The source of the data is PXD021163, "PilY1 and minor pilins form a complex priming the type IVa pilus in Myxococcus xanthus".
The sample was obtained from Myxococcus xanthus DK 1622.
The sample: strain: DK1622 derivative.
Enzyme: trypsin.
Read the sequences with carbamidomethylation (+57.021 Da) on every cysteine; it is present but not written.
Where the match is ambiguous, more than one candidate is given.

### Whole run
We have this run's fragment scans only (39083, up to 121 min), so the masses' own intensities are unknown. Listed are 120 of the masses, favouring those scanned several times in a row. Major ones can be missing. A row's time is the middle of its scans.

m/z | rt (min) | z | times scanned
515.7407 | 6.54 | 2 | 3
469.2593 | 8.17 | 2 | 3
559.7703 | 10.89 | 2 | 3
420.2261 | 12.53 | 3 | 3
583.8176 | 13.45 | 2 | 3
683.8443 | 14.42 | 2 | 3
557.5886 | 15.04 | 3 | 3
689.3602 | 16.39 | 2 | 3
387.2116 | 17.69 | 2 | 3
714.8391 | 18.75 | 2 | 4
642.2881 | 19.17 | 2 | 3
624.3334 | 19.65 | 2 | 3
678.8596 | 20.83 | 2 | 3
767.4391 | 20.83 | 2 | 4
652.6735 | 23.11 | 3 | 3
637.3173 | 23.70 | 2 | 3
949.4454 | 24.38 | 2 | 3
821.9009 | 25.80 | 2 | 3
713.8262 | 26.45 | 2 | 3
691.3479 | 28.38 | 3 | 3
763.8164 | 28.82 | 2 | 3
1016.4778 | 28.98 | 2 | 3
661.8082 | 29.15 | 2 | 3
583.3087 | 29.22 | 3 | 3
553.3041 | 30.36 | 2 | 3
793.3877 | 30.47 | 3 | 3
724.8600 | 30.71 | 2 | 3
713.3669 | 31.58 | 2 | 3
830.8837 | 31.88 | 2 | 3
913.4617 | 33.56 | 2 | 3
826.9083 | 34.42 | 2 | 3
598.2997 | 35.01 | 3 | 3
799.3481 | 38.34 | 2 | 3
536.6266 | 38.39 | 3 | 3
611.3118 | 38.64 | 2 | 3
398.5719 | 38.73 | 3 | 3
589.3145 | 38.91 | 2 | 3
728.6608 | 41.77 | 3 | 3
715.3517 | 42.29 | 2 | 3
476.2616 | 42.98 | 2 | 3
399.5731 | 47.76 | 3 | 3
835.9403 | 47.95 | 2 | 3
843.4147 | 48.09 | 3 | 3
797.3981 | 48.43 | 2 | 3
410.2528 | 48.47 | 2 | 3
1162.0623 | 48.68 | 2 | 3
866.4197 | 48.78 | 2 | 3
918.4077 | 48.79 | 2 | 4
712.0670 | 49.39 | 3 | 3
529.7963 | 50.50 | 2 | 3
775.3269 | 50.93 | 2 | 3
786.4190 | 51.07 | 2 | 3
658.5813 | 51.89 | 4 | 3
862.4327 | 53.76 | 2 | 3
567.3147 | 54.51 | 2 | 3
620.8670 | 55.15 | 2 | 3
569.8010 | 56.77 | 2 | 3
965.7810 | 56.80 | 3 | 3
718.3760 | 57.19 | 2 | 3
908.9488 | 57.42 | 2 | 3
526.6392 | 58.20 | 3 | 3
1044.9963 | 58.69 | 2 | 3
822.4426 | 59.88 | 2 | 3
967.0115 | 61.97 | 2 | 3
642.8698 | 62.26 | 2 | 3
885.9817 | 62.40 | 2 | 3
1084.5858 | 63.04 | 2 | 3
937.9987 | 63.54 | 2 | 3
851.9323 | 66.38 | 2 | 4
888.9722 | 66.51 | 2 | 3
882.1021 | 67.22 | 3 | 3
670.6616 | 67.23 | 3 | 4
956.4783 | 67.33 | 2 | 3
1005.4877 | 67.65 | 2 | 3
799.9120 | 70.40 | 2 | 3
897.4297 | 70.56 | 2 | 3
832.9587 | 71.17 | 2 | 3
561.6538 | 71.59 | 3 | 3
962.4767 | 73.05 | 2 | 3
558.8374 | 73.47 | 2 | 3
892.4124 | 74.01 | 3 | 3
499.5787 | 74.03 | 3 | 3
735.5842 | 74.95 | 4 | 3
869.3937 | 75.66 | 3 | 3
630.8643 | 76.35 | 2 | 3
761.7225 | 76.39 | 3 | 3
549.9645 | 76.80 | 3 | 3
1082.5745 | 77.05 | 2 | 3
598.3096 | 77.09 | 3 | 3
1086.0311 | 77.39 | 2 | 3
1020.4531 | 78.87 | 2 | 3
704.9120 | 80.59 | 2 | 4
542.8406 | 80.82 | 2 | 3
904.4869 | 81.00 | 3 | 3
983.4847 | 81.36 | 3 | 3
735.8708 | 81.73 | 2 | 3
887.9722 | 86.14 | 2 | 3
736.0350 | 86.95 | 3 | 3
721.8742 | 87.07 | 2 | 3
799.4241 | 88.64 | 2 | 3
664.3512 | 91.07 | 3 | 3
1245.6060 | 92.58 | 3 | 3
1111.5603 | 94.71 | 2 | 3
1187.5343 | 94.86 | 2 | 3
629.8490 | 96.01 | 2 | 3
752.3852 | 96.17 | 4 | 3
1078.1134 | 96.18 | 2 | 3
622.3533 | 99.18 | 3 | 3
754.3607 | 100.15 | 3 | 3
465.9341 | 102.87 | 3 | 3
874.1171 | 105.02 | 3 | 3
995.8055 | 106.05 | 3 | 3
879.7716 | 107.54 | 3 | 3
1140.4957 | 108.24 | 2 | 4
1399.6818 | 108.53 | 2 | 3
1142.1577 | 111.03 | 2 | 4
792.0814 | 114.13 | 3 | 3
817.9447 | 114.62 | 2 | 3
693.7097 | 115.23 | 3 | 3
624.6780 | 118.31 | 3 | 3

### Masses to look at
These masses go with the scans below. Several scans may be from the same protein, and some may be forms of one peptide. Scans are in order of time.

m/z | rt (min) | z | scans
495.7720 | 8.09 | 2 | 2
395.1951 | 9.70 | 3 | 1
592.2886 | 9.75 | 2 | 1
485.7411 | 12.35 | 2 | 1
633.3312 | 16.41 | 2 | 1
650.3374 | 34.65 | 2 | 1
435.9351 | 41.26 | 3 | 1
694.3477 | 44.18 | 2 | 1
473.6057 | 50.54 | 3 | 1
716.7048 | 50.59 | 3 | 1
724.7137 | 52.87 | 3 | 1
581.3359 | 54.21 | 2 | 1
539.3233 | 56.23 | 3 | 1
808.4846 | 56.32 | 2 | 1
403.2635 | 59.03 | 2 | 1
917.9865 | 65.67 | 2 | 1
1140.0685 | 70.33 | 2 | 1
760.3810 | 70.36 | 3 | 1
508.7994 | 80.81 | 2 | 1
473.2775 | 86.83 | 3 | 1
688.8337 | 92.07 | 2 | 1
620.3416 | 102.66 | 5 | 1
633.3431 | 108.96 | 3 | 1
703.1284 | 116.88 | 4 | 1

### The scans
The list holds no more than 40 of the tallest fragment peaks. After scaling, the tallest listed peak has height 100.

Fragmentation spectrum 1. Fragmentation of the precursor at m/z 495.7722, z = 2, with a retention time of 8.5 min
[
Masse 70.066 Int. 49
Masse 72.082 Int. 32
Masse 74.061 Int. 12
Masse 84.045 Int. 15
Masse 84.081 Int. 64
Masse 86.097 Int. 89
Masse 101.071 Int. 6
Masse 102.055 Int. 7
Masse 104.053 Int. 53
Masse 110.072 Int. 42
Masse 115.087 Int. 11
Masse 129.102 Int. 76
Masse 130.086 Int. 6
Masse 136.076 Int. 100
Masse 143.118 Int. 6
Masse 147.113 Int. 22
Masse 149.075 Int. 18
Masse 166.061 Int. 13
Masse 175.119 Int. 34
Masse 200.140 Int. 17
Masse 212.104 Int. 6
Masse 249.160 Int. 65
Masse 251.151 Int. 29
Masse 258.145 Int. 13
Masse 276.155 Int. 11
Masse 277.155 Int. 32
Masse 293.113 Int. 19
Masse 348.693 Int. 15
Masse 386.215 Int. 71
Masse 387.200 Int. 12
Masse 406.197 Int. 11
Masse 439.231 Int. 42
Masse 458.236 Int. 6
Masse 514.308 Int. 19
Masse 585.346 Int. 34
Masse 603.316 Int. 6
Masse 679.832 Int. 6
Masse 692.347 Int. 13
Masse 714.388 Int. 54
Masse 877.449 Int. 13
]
Top candidate: IYEAKPGGR [99%]
Annotated peaks:
P immonium	70.066
E-H2O immonium	84.045
K-NH3 immonium	84.081
L/I immonium	86.097
E immonium	102.055
Y immonium	136.076
y1	175.119
internal-AK	200.140
internal-PGG	212.104
a2	249.160
b2	277.155
internal-YE	293.113
y7-H2O++	348.693
y4	386.215
b3	406.197
y8++	439.231
y5	514.308
y6	585.346
y7	714.388
y8	877.449

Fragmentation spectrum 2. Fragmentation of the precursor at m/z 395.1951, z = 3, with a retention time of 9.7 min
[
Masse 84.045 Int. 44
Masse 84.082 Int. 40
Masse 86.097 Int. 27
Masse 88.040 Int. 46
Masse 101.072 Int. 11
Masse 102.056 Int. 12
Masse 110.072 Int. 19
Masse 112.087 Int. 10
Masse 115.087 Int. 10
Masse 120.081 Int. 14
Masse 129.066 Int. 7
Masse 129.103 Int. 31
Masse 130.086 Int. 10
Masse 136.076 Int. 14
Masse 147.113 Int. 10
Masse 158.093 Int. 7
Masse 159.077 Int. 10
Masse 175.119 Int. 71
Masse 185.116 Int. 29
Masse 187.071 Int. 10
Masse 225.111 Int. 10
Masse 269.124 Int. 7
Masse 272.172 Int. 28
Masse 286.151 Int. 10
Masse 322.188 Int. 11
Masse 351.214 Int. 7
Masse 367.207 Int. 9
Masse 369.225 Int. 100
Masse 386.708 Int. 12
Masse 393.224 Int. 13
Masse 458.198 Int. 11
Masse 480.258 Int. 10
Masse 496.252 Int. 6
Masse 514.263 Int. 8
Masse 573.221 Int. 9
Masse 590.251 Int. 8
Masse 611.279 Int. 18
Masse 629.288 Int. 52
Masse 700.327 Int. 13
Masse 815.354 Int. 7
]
Top candidate: ERVEDADPPR [99%]
Annotated peaks:
E-H2O immonium	84.045
D immonium	88.040
a1	102.056
R-NH3 immonium	112.087
y1-NH3	158.093
internal-DA-CO	159.077
y1	175.119
y3++	185.116
internal-DA	187.071
b2-NH3	269.124
y2	272.172
b2	286.151
y3-H2O	351.214
b3-H2O	367.207
y3	369.225
b4-H2O	496.252
b4	514.263
b5-H2O	611.279
b5	629.288
b6	700.327
b7	815.354

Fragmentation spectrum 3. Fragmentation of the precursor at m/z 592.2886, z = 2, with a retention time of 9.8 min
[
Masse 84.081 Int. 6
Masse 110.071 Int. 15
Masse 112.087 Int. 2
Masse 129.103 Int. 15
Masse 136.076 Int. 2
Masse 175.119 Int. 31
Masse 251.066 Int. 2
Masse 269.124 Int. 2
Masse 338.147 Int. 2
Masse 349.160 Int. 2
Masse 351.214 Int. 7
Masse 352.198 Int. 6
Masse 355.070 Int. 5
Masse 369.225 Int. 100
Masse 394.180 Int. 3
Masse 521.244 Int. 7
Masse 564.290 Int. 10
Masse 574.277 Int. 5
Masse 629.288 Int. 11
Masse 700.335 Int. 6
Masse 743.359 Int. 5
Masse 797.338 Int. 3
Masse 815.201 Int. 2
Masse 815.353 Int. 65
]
The same neutral mass as scan 2, at another charge and at about the same time. The peaks in common include scan 2's b5, b7, y1 and y3.
Top candidate: ERVEDADPPR [90%]
Annotated peaks:
R-NH3 immonium	112.087
y1	175.119
b2-NH3	269.124
y3-H2O	351.214
y3-NH3	352.198
y3	369.225
b5	629.288
b7-H2O	797.338
b7	815.353

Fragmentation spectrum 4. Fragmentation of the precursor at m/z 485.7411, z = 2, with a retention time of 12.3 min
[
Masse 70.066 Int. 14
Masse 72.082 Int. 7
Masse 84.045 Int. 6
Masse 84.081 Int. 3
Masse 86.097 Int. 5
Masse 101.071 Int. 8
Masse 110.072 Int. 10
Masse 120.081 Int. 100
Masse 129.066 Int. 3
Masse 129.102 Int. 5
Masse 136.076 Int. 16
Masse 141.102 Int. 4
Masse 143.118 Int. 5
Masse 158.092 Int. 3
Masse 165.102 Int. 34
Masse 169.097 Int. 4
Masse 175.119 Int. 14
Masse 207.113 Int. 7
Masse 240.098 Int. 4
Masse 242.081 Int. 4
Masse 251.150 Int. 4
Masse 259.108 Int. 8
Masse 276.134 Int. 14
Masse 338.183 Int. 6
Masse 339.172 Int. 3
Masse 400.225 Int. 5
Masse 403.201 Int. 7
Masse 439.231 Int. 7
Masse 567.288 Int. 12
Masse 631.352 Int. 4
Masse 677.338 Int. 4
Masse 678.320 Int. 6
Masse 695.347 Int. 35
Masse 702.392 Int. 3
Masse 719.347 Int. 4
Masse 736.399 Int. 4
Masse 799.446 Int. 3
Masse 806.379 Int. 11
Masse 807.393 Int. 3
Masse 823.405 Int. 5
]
Top candidate: FQQQTYR [99%]
Annotated peaks:
Q-NH3 immonium	84.045
Q immonium	101.071
F immonium	120.081
Y immonium	136.076
y1-NH3	158.092
y1	175.119
b2-NH3	259.108
b2	276.134
y2	338.183
y5-H2O++	339.172
y6-H2O++	403.201
y3	439.231
y4	567.288
y5-H2O	677.338
y5-NH3	678.320
y5	695.347
y6-NH3	806.379
y6	823.405

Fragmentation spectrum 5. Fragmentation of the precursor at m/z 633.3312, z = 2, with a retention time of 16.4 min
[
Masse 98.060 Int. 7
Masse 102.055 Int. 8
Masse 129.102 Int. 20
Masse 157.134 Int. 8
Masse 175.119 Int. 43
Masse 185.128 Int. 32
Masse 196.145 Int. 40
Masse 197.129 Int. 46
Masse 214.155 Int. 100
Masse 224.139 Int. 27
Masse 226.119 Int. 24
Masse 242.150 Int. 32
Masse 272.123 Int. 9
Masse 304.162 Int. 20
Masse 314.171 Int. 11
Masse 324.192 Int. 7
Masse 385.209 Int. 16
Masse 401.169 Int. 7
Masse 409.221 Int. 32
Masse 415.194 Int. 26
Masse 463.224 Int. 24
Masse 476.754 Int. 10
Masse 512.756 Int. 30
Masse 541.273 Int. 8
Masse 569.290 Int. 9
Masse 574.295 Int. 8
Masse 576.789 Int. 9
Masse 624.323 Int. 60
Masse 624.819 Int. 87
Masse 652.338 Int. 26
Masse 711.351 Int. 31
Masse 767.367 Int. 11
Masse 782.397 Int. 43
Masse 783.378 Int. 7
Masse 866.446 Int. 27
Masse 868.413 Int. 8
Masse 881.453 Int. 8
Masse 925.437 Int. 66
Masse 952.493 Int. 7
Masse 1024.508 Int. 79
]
Top candidate: QIVGTDKDAYR [99%]
Annotated peaks:
y1	175.119
a2	214.155
b2-H2O	224.139
b2	242.150
b3-NH3	324.192
y3	409.221
y8++	463.224
y9++	512.756
y10++	569.290
prec-H2O++	624.323
prec-NH3++	624.819
y5	652.338
y6	767.367
y7	868.413
y8	925.437
y9	1024.508

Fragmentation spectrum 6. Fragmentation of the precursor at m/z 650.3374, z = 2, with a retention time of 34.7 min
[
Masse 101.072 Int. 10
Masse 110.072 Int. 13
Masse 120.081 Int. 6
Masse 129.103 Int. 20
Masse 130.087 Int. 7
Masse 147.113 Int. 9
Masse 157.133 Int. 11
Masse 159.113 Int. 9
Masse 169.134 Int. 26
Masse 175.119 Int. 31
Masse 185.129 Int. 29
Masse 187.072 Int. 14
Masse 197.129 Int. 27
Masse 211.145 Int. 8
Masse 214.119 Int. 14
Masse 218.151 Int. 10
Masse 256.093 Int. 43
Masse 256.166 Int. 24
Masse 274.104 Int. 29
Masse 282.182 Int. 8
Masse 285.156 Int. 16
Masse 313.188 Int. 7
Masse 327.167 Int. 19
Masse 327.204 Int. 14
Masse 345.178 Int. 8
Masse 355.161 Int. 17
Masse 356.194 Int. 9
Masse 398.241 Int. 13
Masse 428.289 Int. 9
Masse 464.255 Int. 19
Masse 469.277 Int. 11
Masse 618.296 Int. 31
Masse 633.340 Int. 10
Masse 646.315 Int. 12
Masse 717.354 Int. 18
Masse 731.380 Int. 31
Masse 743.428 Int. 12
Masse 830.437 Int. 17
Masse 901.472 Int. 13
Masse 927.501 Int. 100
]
Top candidate: ADSVPVIGSGAGNR [99%]
Annotated peaks:
internal-VP-CO	169.134
y1	175.119
b2	187.072
internal-VP	197.129
b3-H2O	256.093
b3	274.104
b4-H2O	355.161
y10++	464.255
y7	618.296
y8	731.380
y10	927.501
Likely co-fragmented peptide: LAAAAALAANEQGK [z=2] - y1 147.113, b2 185.129, b3 256.166, b4 327.204, b5 398.241, b6 469.277, y6 646.315, y7 717.354, y8 830.437, y9 901.472

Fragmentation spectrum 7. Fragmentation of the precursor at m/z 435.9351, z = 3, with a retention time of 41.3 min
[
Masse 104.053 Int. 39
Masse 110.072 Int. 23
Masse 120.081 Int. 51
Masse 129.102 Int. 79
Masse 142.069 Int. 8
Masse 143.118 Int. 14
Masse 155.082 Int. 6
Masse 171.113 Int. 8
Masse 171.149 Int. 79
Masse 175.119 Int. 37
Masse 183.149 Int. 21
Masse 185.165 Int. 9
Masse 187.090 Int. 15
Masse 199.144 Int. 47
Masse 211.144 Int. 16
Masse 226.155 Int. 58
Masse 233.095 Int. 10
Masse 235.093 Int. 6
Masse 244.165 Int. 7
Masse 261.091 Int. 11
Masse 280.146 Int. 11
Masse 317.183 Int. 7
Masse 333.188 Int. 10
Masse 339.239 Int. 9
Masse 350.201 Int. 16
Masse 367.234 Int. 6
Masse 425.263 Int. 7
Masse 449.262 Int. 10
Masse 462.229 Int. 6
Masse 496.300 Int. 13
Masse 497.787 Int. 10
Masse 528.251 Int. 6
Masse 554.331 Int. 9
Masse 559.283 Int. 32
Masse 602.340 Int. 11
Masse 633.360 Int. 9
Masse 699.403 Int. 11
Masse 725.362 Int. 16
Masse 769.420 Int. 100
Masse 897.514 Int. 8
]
Top candidate: VVLPKPLPESAR [99%]
Annotated peaks:
a2	171.149
y1	175.119
internal-LP-CO	183.149
b2	199.144
internal-LP	211.144
internal-PK	226.155
y5++	280.146
y3	333.188
internal-LPK	339.239
y8++	449.262
y4	462.229
y9++	497.787
y10++	554.331
y5	559.283
y7	769.420
y8	897.514

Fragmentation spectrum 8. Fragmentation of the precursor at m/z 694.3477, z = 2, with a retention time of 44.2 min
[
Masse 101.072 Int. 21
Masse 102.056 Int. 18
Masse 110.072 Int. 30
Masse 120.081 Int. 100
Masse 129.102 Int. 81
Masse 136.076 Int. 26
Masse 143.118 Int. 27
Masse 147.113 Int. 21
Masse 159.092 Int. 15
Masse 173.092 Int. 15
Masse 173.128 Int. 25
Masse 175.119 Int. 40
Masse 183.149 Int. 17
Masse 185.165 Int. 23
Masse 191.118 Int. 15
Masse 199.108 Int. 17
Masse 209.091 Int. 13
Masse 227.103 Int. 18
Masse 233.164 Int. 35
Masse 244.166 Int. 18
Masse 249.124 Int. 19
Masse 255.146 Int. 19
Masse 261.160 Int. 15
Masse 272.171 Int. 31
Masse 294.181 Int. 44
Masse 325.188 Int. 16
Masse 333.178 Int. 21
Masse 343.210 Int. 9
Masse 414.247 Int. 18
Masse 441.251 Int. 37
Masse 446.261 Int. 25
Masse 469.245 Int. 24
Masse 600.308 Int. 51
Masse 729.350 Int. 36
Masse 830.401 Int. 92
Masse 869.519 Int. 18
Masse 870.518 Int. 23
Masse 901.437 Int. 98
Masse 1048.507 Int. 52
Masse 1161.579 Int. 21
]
Top candidate: EPLFATEGEAAPR [99%]
Annotated peaks:
a1	102.056
F immonium	120.081
internal-AT	173.092
y1	175.119
a2	199.108
b2-H2O	209.091
b2	227.103
internal-LF-CO	233.164
y2-NH3	255.146
internal-LF	261.160
y2	272.171
y3	343.210
y4	414.247
b4-H2O	469.245
y6	600.308
y7	729.350
y8	830.401
y9	901.437
y10	1048.507
y11	1161.579

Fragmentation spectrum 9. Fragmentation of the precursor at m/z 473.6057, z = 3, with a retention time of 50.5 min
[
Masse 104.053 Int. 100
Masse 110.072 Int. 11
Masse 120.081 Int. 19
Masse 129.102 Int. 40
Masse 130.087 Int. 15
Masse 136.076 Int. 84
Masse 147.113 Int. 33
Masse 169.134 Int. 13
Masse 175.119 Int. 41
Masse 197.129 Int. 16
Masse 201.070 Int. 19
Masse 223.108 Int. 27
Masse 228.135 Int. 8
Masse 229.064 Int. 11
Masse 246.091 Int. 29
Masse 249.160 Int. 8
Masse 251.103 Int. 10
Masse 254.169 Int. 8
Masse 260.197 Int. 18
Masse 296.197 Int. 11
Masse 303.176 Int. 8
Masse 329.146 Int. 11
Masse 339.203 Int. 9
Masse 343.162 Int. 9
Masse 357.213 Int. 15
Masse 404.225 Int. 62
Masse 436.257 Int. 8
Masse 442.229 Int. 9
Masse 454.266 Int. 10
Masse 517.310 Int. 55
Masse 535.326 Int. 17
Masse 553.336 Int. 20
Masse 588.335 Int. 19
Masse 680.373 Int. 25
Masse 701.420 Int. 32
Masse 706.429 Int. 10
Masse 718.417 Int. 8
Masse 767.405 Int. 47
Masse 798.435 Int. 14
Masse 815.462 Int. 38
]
Top candidate: EKVPVVSYITQR [50%]; alternatively EKVPVVSYLTQR [50%]
The sequence fits with Ile and with Leu.
Annotated peaks for the first candidate:
Y immonium	136.076
internal-VP-CO	169.134
y1	175.119
internal-VP	197.129
internal-SY-CO	223.108
internal-SY	251.103
internal-VPV	296.197
y2	303.176
b3-H2O	339.203
b3	357.213
y3	404.225
b4-H2O	436.257
b4	454.266
y4	517.310
b5-H2O	535.326
b5	553.336
y5	680.373
y6	767.405

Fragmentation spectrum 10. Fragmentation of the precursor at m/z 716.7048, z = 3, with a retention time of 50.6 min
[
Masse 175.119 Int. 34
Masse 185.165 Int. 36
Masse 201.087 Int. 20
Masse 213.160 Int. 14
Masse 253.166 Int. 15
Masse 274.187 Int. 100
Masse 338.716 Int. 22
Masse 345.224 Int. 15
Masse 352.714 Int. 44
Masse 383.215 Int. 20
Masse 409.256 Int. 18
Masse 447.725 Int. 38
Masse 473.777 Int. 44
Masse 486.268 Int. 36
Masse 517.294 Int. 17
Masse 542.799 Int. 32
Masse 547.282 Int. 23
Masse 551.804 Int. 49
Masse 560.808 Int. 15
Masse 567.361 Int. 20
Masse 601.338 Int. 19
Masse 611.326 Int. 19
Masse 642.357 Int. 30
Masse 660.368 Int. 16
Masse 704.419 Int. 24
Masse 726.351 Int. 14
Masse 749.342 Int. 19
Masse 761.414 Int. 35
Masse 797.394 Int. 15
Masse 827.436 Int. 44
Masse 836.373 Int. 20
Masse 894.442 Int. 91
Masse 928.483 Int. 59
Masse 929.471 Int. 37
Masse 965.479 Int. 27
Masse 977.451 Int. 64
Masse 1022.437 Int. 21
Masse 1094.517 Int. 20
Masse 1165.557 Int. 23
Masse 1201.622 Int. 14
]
Top candidate: LVQNTSVQLAEAPADIDAHR [99%]
Annotated peaks:
y1	175.119
a2	185.165
b2	213.160
y3	383.215
y8++	447.725
y5	611.326
y6	726.351
y7	797.394
y8	894.442
y9	965.479
y10	1094.517
y11	1165.557
Likely co-fragmented peptide: LRPSLHLESSVTGQGVPDVR [z=3] - y2 274.187, y4 486.268, b5 567.361, y6 642.357, b6 704.419, y8 827.436, y9 928.483, y12 1201.622

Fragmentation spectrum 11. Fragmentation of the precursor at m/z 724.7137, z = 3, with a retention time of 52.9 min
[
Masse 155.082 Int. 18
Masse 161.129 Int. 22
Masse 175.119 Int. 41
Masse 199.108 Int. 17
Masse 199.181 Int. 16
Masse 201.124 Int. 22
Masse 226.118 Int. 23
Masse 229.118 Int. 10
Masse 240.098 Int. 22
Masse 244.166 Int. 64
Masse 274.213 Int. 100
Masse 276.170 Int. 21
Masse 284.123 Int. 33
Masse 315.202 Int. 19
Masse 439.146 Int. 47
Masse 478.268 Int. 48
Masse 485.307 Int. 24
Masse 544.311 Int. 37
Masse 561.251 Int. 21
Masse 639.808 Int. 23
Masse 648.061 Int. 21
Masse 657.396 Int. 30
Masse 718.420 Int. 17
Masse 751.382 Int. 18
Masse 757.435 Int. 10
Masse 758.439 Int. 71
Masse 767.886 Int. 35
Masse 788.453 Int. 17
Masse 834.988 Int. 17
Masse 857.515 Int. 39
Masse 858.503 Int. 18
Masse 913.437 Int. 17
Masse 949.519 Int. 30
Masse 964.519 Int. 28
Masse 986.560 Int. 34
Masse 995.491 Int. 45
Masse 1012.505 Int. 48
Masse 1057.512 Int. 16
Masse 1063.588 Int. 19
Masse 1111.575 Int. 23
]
Top candidate: QQFKPQADGSVEVTLSAAAPK [90%]
Annotated peaks:
b2-NH3	240.098
y2	244.166
y3	315.202
y6	544.311
y7	657.396
y8	758.439
y9	857.515
y19-H2O++	949.519
y10	986.560

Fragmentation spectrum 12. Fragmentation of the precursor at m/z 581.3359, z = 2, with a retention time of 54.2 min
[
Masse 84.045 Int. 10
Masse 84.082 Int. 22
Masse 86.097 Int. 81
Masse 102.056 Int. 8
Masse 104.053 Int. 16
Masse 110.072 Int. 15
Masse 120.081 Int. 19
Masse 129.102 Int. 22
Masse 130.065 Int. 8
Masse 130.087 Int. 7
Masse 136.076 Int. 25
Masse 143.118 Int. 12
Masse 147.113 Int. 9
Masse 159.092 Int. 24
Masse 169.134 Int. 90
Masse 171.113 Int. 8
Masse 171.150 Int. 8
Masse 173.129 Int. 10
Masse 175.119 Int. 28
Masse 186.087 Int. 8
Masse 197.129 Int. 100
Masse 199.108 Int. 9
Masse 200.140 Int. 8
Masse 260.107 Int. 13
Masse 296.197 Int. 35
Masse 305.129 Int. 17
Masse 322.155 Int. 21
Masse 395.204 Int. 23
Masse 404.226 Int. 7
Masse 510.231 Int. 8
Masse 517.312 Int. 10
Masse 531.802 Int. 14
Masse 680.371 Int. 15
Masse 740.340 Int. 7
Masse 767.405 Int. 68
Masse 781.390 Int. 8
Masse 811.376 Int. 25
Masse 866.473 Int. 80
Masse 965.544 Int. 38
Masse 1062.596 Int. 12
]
Top candidate: VPVVSYITQR [50%]; alternatively VPVVSYLTQR [50%]
The sequence fits with Ile and with Leu.
Annotated peaks for the first candidate:
Q-NH3 immonium	84.045
L/I immonium	86.097
Y immonium	136.076
a2	169.134
y1	175.119
b2	197.129
b3	296.197
y3	404.226
y4	517.312
y9++	531.802
y5	680.371
y6	767.405
y7	866.473
y8	965.544
y9	1062.596

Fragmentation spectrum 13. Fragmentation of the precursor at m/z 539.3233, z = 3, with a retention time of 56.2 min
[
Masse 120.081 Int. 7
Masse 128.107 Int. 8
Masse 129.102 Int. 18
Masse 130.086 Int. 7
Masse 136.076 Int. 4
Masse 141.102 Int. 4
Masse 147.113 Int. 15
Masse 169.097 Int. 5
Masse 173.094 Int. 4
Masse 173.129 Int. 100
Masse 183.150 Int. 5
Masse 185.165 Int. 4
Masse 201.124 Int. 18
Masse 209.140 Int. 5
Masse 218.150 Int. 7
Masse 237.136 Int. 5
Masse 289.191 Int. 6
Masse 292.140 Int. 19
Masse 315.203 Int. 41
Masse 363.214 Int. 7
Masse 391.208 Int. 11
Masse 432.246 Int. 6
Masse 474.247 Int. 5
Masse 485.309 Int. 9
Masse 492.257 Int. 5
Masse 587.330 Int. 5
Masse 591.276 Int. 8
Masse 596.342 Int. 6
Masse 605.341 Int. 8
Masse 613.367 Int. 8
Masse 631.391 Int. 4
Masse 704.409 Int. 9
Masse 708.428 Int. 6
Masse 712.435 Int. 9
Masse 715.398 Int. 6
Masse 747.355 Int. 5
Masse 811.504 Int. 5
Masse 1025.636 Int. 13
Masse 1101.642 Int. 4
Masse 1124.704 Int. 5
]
Top candidate: TVPGHVTLVVQGLPAK [99%]
Annotated peaks:
y1-H2O	129.102
y1-NH3	130.086
internal-PA-CO	141.102
y1	147.113
internal-PA	169.097
a2	173.129
b2	201.124
internal-HV-CO	209.140
y2	218.150
internal-HV	237.136
internal-PGH	292.140
y3	315.203
internal-VPGH	391.208
b5-H2O	474.247
y5	485.309
b5	492.257
y6-NH3	596.342
internal-PGHVTL	605.341
y6	613.367
y12++	631.391
y14++	708.428
y7	712.435
y8	811.504
y10	1025.636
y11	1124.704

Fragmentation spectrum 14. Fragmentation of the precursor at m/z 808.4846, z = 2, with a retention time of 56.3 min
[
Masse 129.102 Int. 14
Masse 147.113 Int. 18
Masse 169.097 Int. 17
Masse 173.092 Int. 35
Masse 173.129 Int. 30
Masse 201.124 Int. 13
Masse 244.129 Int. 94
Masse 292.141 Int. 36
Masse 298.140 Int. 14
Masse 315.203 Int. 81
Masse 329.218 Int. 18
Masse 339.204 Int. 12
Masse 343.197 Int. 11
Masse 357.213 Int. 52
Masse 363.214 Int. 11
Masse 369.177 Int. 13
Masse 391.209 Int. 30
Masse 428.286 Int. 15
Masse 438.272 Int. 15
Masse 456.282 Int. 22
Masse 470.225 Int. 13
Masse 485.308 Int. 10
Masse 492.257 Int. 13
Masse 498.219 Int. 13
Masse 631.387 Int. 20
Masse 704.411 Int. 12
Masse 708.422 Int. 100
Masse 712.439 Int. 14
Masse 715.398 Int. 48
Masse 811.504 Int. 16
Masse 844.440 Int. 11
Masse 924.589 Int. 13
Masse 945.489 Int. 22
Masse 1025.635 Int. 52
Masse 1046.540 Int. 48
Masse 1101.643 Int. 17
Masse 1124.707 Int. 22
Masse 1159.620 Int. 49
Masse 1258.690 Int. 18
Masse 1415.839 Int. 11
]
Same neutral mass as scan 13, at another charge and at about the same time. Shared peaks include that scan's y3, y5, y7, y8, y10, y11, y12++ and y14++.
Top candidate: TVPGHVTLVVQGLPAK [99%]
Annotated peaks:
y1-H2O	129.102
y1	147.113
a2	173.129
b2	201.124
internal-PGH	292.141
y3	315.203
internal-GLPA	339.204
internal-VPGH	391.209
y4	428.286
y5	485.308
b5	492.257
y12++	631.387
y14++	708.422
y7	712.439
y8	811.504
y9	924.589
y10	1025.635
y11	1124.707
y14	1415.839

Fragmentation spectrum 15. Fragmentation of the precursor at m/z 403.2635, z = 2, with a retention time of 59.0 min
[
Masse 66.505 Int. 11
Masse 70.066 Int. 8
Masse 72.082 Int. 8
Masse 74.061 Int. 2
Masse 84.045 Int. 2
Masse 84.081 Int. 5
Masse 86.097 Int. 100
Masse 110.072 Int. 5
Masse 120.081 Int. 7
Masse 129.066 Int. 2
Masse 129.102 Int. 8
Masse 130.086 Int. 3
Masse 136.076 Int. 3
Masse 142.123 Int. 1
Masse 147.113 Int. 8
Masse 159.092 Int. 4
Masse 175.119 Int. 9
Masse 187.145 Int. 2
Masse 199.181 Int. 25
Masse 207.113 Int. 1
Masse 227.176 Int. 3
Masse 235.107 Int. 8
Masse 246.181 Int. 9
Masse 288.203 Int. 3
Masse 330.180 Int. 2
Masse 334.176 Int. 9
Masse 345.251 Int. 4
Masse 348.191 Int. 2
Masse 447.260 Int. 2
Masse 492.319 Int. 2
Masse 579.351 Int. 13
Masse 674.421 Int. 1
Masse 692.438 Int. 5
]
Top candidate: LLSFVVK [99%]
Annotated peaks:
V immonium	72.082
K-NH3 immonium	84.081
L/I immonium	86.097
F immonium	120.081
y1-H2O	129.102
y1-NH3	130.086
y1	147.113
a2	199.181
internal-SF-CO	207.113
b2	227.176
internal-SF	235.107
y2	246.181
internal-LSF-H2O	330.180
internal-SFV	334.176
y3	345.251
internal-LSF	348.191
internal-LSFV	447.260
y4	492.319
y5	579.351
y6-H2O	674.421
y6	692.438

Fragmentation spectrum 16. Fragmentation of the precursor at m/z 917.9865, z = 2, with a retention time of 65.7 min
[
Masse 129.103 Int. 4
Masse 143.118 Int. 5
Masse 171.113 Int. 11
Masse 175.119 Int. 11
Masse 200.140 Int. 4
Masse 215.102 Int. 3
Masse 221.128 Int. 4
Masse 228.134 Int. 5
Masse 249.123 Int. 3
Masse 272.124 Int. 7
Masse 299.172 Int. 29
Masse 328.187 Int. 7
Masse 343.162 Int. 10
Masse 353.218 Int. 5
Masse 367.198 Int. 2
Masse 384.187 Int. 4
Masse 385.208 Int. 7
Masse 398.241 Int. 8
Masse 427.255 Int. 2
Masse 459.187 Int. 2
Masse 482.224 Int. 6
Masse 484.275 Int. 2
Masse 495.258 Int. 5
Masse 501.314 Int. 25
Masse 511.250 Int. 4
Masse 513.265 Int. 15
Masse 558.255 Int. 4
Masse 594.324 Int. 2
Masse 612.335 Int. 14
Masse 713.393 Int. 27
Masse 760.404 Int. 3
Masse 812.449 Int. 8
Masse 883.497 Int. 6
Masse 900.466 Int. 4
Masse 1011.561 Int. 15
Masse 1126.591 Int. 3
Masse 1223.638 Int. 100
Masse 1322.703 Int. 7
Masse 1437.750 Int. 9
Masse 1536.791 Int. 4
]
Top candidate: GLQVDVPDGAAVPDGAVVR [99%]
Annotated peaks:
a2	143.118
b2	171.113
y1	175.119
internal-QV-CO	200.140
internal-VD	215.102
internal-QV	228.134
b3	299.172
internal-QVD	343.162
b4	398.241
b5-H2O	495.258
y5	501.314
internal-PDGAAV	511.250
b5	513.265
b6-H2O	594.324
b6	612.335
y7	713.393
y8	812.449
y9	883.497
y11	1011.561
y12	1126.591
y13	1223.638
y14	1322.703
y15	1437.750
y16	1536.791

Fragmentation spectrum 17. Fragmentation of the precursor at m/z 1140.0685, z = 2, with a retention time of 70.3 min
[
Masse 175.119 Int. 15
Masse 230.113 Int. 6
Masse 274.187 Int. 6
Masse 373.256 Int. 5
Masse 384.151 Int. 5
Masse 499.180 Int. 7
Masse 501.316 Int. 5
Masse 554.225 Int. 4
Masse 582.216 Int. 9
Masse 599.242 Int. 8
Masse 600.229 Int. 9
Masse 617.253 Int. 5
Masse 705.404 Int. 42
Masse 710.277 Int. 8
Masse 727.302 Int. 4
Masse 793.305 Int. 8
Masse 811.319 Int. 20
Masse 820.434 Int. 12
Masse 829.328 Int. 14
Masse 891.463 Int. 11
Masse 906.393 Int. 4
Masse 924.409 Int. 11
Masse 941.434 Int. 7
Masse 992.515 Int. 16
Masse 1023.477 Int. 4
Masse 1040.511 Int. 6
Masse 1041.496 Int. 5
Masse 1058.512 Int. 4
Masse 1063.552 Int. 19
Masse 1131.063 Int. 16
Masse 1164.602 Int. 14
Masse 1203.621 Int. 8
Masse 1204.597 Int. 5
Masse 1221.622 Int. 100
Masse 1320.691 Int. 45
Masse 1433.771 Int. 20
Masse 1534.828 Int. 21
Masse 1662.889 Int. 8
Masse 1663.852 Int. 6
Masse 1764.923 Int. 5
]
Top candidate: QTGDGGTQTLVGTATADGFQVVR [99%]
Annotated peaks:
y1	175.119
b2	230.113
y2	274.187
y3	373.256
b4-H2O	384.151
b6-NH3	499.180
y4	501.316
b7-H2O	599.242
b7-NH3	600.229
b7	617.253
y6	705.404
b8-H2O	727.302
y7	820.434
b9-NH3	829.328
y8	891.463
b10-H2O	941.434
y9	992.515
b11	1058.512
y10	1063.552
prec-H2O++	1131.063
y11	1164.602
y12-H2O	1203.621
y12-NH3	1204.597
y12	1221.622
y13	1320.691
y14	1433.771
y15	1534.828
y16	1662.889

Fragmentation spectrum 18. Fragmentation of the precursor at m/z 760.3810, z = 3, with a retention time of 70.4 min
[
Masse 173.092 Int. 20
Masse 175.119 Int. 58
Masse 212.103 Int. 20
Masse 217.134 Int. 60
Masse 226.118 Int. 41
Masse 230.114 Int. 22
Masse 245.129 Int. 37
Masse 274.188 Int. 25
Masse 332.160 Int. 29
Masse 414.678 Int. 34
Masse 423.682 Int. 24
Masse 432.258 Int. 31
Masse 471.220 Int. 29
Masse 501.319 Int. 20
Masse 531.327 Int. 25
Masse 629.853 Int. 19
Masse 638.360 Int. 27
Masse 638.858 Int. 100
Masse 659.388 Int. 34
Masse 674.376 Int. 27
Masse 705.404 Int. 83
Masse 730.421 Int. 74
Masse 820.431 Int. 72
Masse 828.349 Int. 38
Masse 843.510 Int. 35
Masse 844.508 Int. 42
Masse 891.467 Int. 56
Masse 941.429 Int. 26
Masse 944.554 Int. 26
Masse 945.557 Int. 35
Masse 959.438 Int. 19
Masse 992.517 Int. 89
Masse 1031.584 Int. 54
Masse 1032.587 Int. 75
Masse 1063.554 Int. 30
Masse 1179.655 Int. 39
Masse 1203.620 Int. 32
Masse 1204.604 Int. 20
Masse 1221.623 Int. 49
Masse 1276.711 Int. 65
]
Same neutral mass as scan 17, at another charge and at about the same time. The peaks in common include that scan's y2, y4, y6, y7, y8, y9, y10 and y12.
Top candidate: QTGDGGTQTLVGTATADGFQVVR [99%]
Annotated peaks:
y1	175.119
b2-H2O	212.103
b2	230.114
y2	274.188
y4	501.319
y6	705.404
y7	820.431
b9-H2O	828.349
y8	891.467
b10-H2O	941.429
b10	959.438
y9	992.517
y10	1063.554
y12-H2O	1203.620
y12-NH3	1204.604
y12	1221.623
Likely co-fragmented peptide: ATAPFSTLAQVSAVR [z=2] - b2 173.092, y4 432.258, y5 531.327, y6 659.388, y7 730.421, y8 843.510, y9 944.554, y10 1031.584

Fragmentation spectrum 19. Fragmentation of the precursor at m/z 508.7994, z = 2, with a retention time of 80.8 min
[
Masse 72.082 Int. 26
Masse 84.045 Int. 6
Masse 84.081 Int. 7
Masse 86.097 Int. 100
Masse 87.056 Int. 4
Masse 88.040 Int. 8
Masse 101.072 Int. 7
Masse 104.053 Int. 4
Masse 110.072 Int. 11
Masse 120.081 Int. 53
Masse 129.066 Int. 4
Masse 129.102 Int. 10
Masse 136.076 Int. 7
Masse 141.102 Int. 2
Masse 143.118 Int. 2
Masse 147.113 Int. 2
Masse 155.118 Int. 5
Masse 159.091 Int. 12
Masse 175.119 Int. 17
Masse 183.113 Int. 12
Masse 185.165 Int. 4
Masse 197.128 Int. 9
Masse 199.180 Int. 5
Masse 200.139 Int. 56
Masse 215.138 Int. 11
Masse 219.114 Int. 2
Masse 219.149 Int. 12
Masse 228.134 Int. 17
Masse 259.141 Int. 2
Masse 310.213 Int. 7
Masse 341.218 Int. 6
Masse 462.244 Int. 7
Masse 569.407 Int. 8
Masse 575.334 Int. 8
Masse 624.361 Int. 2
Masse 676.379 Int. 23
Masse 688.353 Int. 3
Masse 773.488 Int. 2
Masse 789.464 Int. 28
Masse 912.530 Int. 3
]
Top candidate: NLLTLWTR [99%]
Annotated peaks:
L/I immonium	86.097
a1	87.056
W immonium	159.091
y1	175.119
internal-LT-H2O	197.128
a2	200.139
internal-LT	215.138
b2	228.134
y2-NH3	259.141
b3	341.218
y3	462.244
y4	575.334
y5	676.379
y6	789.464

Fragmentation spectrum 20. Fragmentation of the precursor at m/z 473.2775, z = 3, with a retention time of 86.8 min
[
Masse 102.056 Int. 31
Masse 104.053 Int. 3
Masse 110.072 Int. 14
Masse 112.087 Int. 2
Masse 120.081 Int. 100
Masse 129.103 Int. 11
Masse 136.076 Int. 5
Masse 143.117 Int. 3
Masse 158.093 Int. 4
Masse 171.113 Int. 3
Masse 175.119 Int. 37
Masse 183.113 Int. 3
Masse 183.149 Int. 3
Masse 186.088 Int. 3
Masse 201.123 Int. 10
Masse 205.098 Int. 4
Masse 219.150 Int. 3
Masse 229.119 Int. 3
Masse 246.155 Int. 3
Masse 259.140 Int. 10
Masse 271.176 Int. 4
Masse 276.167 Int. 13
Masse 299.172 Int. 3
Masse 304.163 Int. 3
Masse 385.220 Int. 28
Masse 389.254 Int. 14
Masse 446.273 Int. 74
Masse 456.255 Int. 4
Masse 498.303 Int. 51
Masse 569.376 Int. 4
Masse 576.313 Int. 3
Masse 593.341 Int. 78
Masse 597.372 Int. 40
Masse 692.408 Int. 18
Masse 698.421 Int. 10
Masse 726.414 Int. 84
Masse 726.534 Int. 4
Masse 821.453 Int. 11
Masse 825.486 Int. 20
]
Top candidate: RLDLVEVFGLTR [99%]
Annotated peaks:
E immonium	102.056
R-NH3 immonium	112.087
F immonium	120.081
internal-GL-CO	143.117
y1-NH3	158.093
internal-GL	171.113
y1	175.119
internal-LD-CO	201.123
internal-FG	205.098
internal-LD	229.119
y2-NH3	259.140
y2	276.167
b3	385.220
y3	389.254
y4	446.273
b4	498.303
a5	569.376
y5-NH3	576.313
y5	593.341
b5	597.372
y6	692.408
a6	698.421
b6	726.414
y7	821.453
b7	825.486

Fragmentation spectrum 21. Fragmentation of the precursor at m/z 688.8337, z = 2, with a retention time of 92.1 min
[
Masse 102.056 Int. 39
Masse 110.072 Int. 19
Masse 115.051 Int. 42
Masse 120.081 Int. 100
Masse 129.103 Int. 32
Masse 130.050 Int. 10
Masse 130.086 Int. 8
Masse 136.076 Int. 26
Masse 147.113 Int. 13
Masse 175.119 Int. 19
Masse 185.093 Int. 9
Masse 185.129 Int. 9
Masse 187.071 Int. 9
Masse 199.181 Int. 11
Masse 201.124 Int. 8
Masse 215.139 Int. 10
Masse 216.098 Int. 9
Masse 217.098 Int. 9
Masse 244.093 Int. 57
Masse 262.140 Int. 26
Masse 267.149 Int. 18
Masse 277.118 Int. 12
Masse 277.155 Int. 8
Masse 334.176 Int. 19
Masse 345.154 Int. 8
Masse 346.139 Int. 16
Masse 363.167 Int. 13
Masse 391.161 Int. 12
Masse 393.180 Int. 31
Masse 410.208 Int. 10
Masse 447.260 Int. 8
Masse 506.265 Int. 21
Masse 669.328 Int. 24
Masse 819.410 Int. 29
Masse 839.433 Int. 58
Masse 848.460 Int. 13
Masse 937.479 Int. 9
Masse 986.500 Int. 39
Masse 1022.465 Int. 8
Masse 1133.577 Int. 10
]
Top candidate: GGEFFGLYLMDK [99%]
Annotated peaks:
E immonium	102.056
b2	115.051
F immonium	120.081
y1-H2O	129.103
y1-NH3	130.086
Y immonium	136.076
y1	147.113
internal-GE	187.071
a3	216.098
b3	244.093
y2	262.140
internal-EF	277.118
internal-LY	277.155
internal-GLY	334.176
a4	363.167
b4	391.161
y3	393.180
internal-GLYL	447.260
y4	506.265
y5	669.328
y7	839.433
y8	986.500
y9	1133.577

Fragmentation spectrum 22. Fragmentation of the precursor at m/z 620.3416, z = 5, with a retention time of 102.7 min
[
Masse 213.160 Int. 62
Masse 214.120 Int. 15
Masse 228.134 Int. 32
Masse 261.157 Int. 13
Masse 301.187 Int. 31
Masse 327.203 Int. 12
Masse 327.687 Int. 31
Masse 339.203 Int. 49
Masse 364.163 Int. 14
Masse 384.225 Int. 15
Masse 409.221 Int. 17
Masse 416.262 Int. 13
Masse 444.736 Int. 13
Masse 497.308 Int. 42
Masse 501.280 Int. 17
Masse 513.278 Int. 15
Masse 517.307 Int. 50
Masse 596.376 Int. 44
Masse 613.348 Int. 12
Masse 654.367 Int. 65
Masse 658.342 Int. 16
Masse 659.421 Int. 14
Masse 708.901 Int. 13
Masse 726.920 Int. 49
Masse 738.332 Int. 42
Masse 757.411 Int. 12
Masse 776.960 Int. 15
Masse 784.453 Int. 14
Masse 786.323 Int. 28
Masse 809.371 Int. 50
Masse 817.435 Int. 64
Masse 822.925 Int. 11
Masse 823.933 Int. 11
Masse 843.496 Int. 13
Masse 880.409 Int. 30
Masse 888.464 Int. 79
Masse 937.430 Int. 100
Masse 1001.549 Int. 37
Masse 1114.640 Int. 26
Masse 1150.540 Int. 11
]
Top candidate: none found
Seems to contain ions of: MPEHYGALSPILHVVPLQLLAYHTAVAR [z=5] - y4 416.262, y5 517.307, y6 654.367, b7 786.323, y7 817.435, y8 888.464, y9 1001.549, y10 1114.640

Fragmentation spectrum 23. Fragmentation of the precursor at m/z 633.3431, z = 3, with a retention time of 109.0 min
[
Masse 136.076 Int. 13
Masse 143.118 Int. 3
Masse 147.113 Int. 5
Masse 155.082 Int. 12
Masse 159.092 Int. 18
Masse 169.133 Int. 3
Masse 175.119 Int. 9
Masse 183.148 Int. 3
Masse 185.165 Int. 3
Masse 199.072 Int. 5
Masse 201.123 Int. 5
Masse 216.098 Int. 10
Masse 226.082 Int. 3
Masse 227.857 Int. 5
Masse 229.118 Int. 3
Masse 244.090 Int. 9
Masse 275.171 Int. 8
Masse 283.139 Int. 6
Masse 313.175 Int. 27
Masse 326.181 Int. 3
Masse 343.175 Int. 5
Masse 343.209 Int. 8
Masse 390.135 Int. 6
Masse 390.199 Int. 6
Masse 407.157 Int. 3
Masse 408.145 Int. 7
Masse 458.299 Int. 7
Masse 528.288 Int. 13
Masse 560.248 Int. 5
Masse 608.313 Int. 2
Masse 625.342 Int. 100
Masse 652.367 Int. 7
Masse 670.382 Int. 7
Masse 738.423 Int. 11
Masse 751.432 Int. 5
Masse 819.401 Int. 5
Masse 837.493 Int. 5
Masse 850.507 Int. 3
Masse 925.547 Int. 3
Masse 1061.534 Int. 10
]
Top candidate: VGWLFTDLEVLPGQPAR [99%]
Annotated peaks:
internal-PG	155.082
W immonium	159.092
y1	175.119
internal-DL-CO	201.123
internal-DL	229.118
internal-PGQ	283.139
y6++	313.175
y3-NH3	326.181
b3	343.175
y3	343.209
y5	528.288
y6-NH3	608.313
y6	625.342
y7	738.423
b7	819.401
y8	837.493
b9	1061.534

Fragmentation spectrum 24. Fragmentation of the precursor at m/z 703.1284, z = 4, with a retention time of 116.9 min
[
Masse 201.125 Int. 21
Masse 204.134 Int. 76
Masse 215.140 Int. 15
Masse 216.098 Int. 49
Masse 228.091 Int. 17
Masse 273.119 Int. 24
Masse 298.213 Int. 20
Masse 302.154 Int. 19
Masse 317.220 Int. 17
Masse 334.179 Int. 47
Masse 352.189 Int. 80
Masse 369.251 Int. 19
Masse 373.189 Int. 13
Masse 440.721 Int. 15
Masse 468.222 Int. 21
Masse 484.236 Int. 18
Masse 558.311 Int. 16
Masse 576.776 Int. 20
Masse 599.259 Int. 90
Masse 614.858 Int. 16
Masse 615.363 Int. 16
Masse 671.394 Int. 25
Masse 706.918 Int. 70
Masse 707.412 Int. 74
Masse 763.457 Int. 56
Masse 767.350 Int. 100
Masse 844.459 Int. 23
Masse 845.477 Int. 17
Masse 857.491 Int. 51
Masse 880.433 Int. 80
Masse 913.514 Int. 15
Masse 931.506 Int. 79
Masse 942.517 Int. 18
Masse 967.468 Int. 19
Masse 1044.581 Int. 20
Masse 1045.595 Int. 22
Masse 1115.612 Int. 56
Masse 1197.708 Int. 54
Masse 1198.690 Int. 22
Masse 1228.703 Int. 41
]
Top candidate: GTTHAMPALSQGMLALLAISHGGYLLGK via the M+1 peak [99%]
Annotated peaks:
internal-LS	201.125
y2	204.134
internal-SQ	216.098
internal-SQG	273.119
internal-LAL	298.213
internal-GML	302.154
y3	317.220
internal-GYL	334.179
internal-ALLA	369.251
internal-GMLA	373.189
b9++	440.721
b5	468.222
b10++	484.236
y11++	558.311
b12++	576.776
b6	599.259
y12++	614.858
y12++ M+1	615.363
y13++	671.394
y14++	706.918
y7	707.412
y15++	763.457
b8	767.350
y8	844.459
y17++	857.491
b9	880.433
y9	931.506
b10	967.468
y10	1044.581
y11	1115.612
y12	1228.703

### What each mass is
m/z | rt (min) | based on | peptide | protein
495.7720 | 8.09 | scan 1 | IYEAKPGGR | Transglutaminase-like superfamily domain protein (Q1CZT3)
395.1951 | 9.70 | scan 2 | ERVEDADPPR | Transglutaminase-like superfamily domain protein (Q1CZT3)
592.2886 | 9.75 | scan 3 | ERVEDADPPR | Transglutaminase-like superfamily domain protein (Q1CZT3)
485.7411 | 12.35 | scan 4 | FQQQTYR | Transglutaminase-like superfamily domain protein (Q1CZT3)
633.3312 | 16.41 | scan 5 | QIVGTDKDAYR | Transglutaminase-like superfamily domain protein (Q1CZT3)
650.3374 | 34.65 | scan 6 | ADSVPVIGSGAGNR | Membrane protein (Q1D032)
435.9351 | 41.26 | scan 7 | VVLPKPLPESAR | Transglutaminase-like superfamily domain protein (Q1CZT3)
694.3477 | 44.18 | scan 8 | EPLFATEGEAAPR | ABC transporter substrate-binding protein (Q1D039)
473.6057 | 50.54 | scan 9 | EKVPVVSYITQR (I or L uncertain) | Transglutaminase-like superfamily domain protein (Q1CZT3)
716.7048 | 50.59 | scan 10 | LVQNTSVQLAEAPADIDAHR | Membrane protein (Q1D032)
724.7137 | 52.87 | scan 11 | QQFKPQADGSVEVTLSAAAPK | Transglutaminase-like superfamily domain protein (Q1CZT3)
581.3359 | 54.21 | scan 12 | VPVVSYITQR (I or L uncertain) | Transglutaminase-like superfamily domain protein (Q1CZT3)
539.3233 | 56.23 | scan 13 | TVPGHVTLVVQGLPAK | Transglutaminase-like superfamily domain protein (Q1CZT3)
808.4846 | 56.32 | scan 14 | TVPGHVTLVVQGLPAK | Transglutaminase-like superfamily domain protein (Q1CZT3)
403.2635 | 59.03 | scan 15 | LLSFVVK | Transglutaminase-like superfamily domain protein (Q1CZT3)
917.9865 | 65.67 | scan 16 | GLQVDVPDGAAVPDGAVVR | ABC transporter substrate-binding protein (Q1D039)
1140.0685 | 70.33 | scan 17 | QTGDGGTQTLVGTATADGFQVVR | Transglutaminase-like superfamily domain protein (Q1CZT3)
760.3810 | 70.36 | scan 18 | QTGDGGTQTLVGTATADGFQVVR | Transglutaminase-like superfamily domain protein (Q1CZT3)
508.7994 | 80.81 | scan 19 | NLLTLWTR | ABC transporter substrate-binding protein (Q1D039)
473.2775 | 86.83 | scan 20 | RLDLVEVFGLTR | Transglutaminase-like superfamily domain protein (Q1CZT3)
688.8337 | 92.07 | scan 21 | GGEFFGLYLMDK | Transglutaminase-like superfamily domain protein (Q1CZT3)
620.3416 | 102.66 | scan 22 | unknown | -
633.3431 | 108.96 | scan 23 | VGWLFTDLEVLPGQPAR | Transglutaminase-like superfamily domain protein (Q1CZT3)
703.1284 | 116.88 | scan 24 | GTTHAMPALSQGMLALLAISHGGYLLGK via the M+1 peak | Membrane protein (Q1D032)

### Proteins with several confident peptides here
- Scans 1, 2, 3, 4, 5, 7, 9, 11, 12, 13, 14, 15, 17, 18, 20, 21 and 23: 14 peptides of Transglutaminase-like superfamily domain protein (MXAN_5953, Q1CZT3). These scans cover residues 67-78, 80-96, 123-161, 179-188, 241-252, 276-343 and 378-388 of its 512 residues.
- Scans 6, 10 and 24: 3 peptides of Membrane protein (MXAN_5854, Q1D032). These scans cover residues 2-15, 160-179 and 238-265 of its 275 residues.
- Scans 8, 16 and 19: 3 peptides of ABC transporter substrate-binding protein (MXAN_5847, Q1D039). These scans cover residues 184-196 and 426-452 of its 460 residues.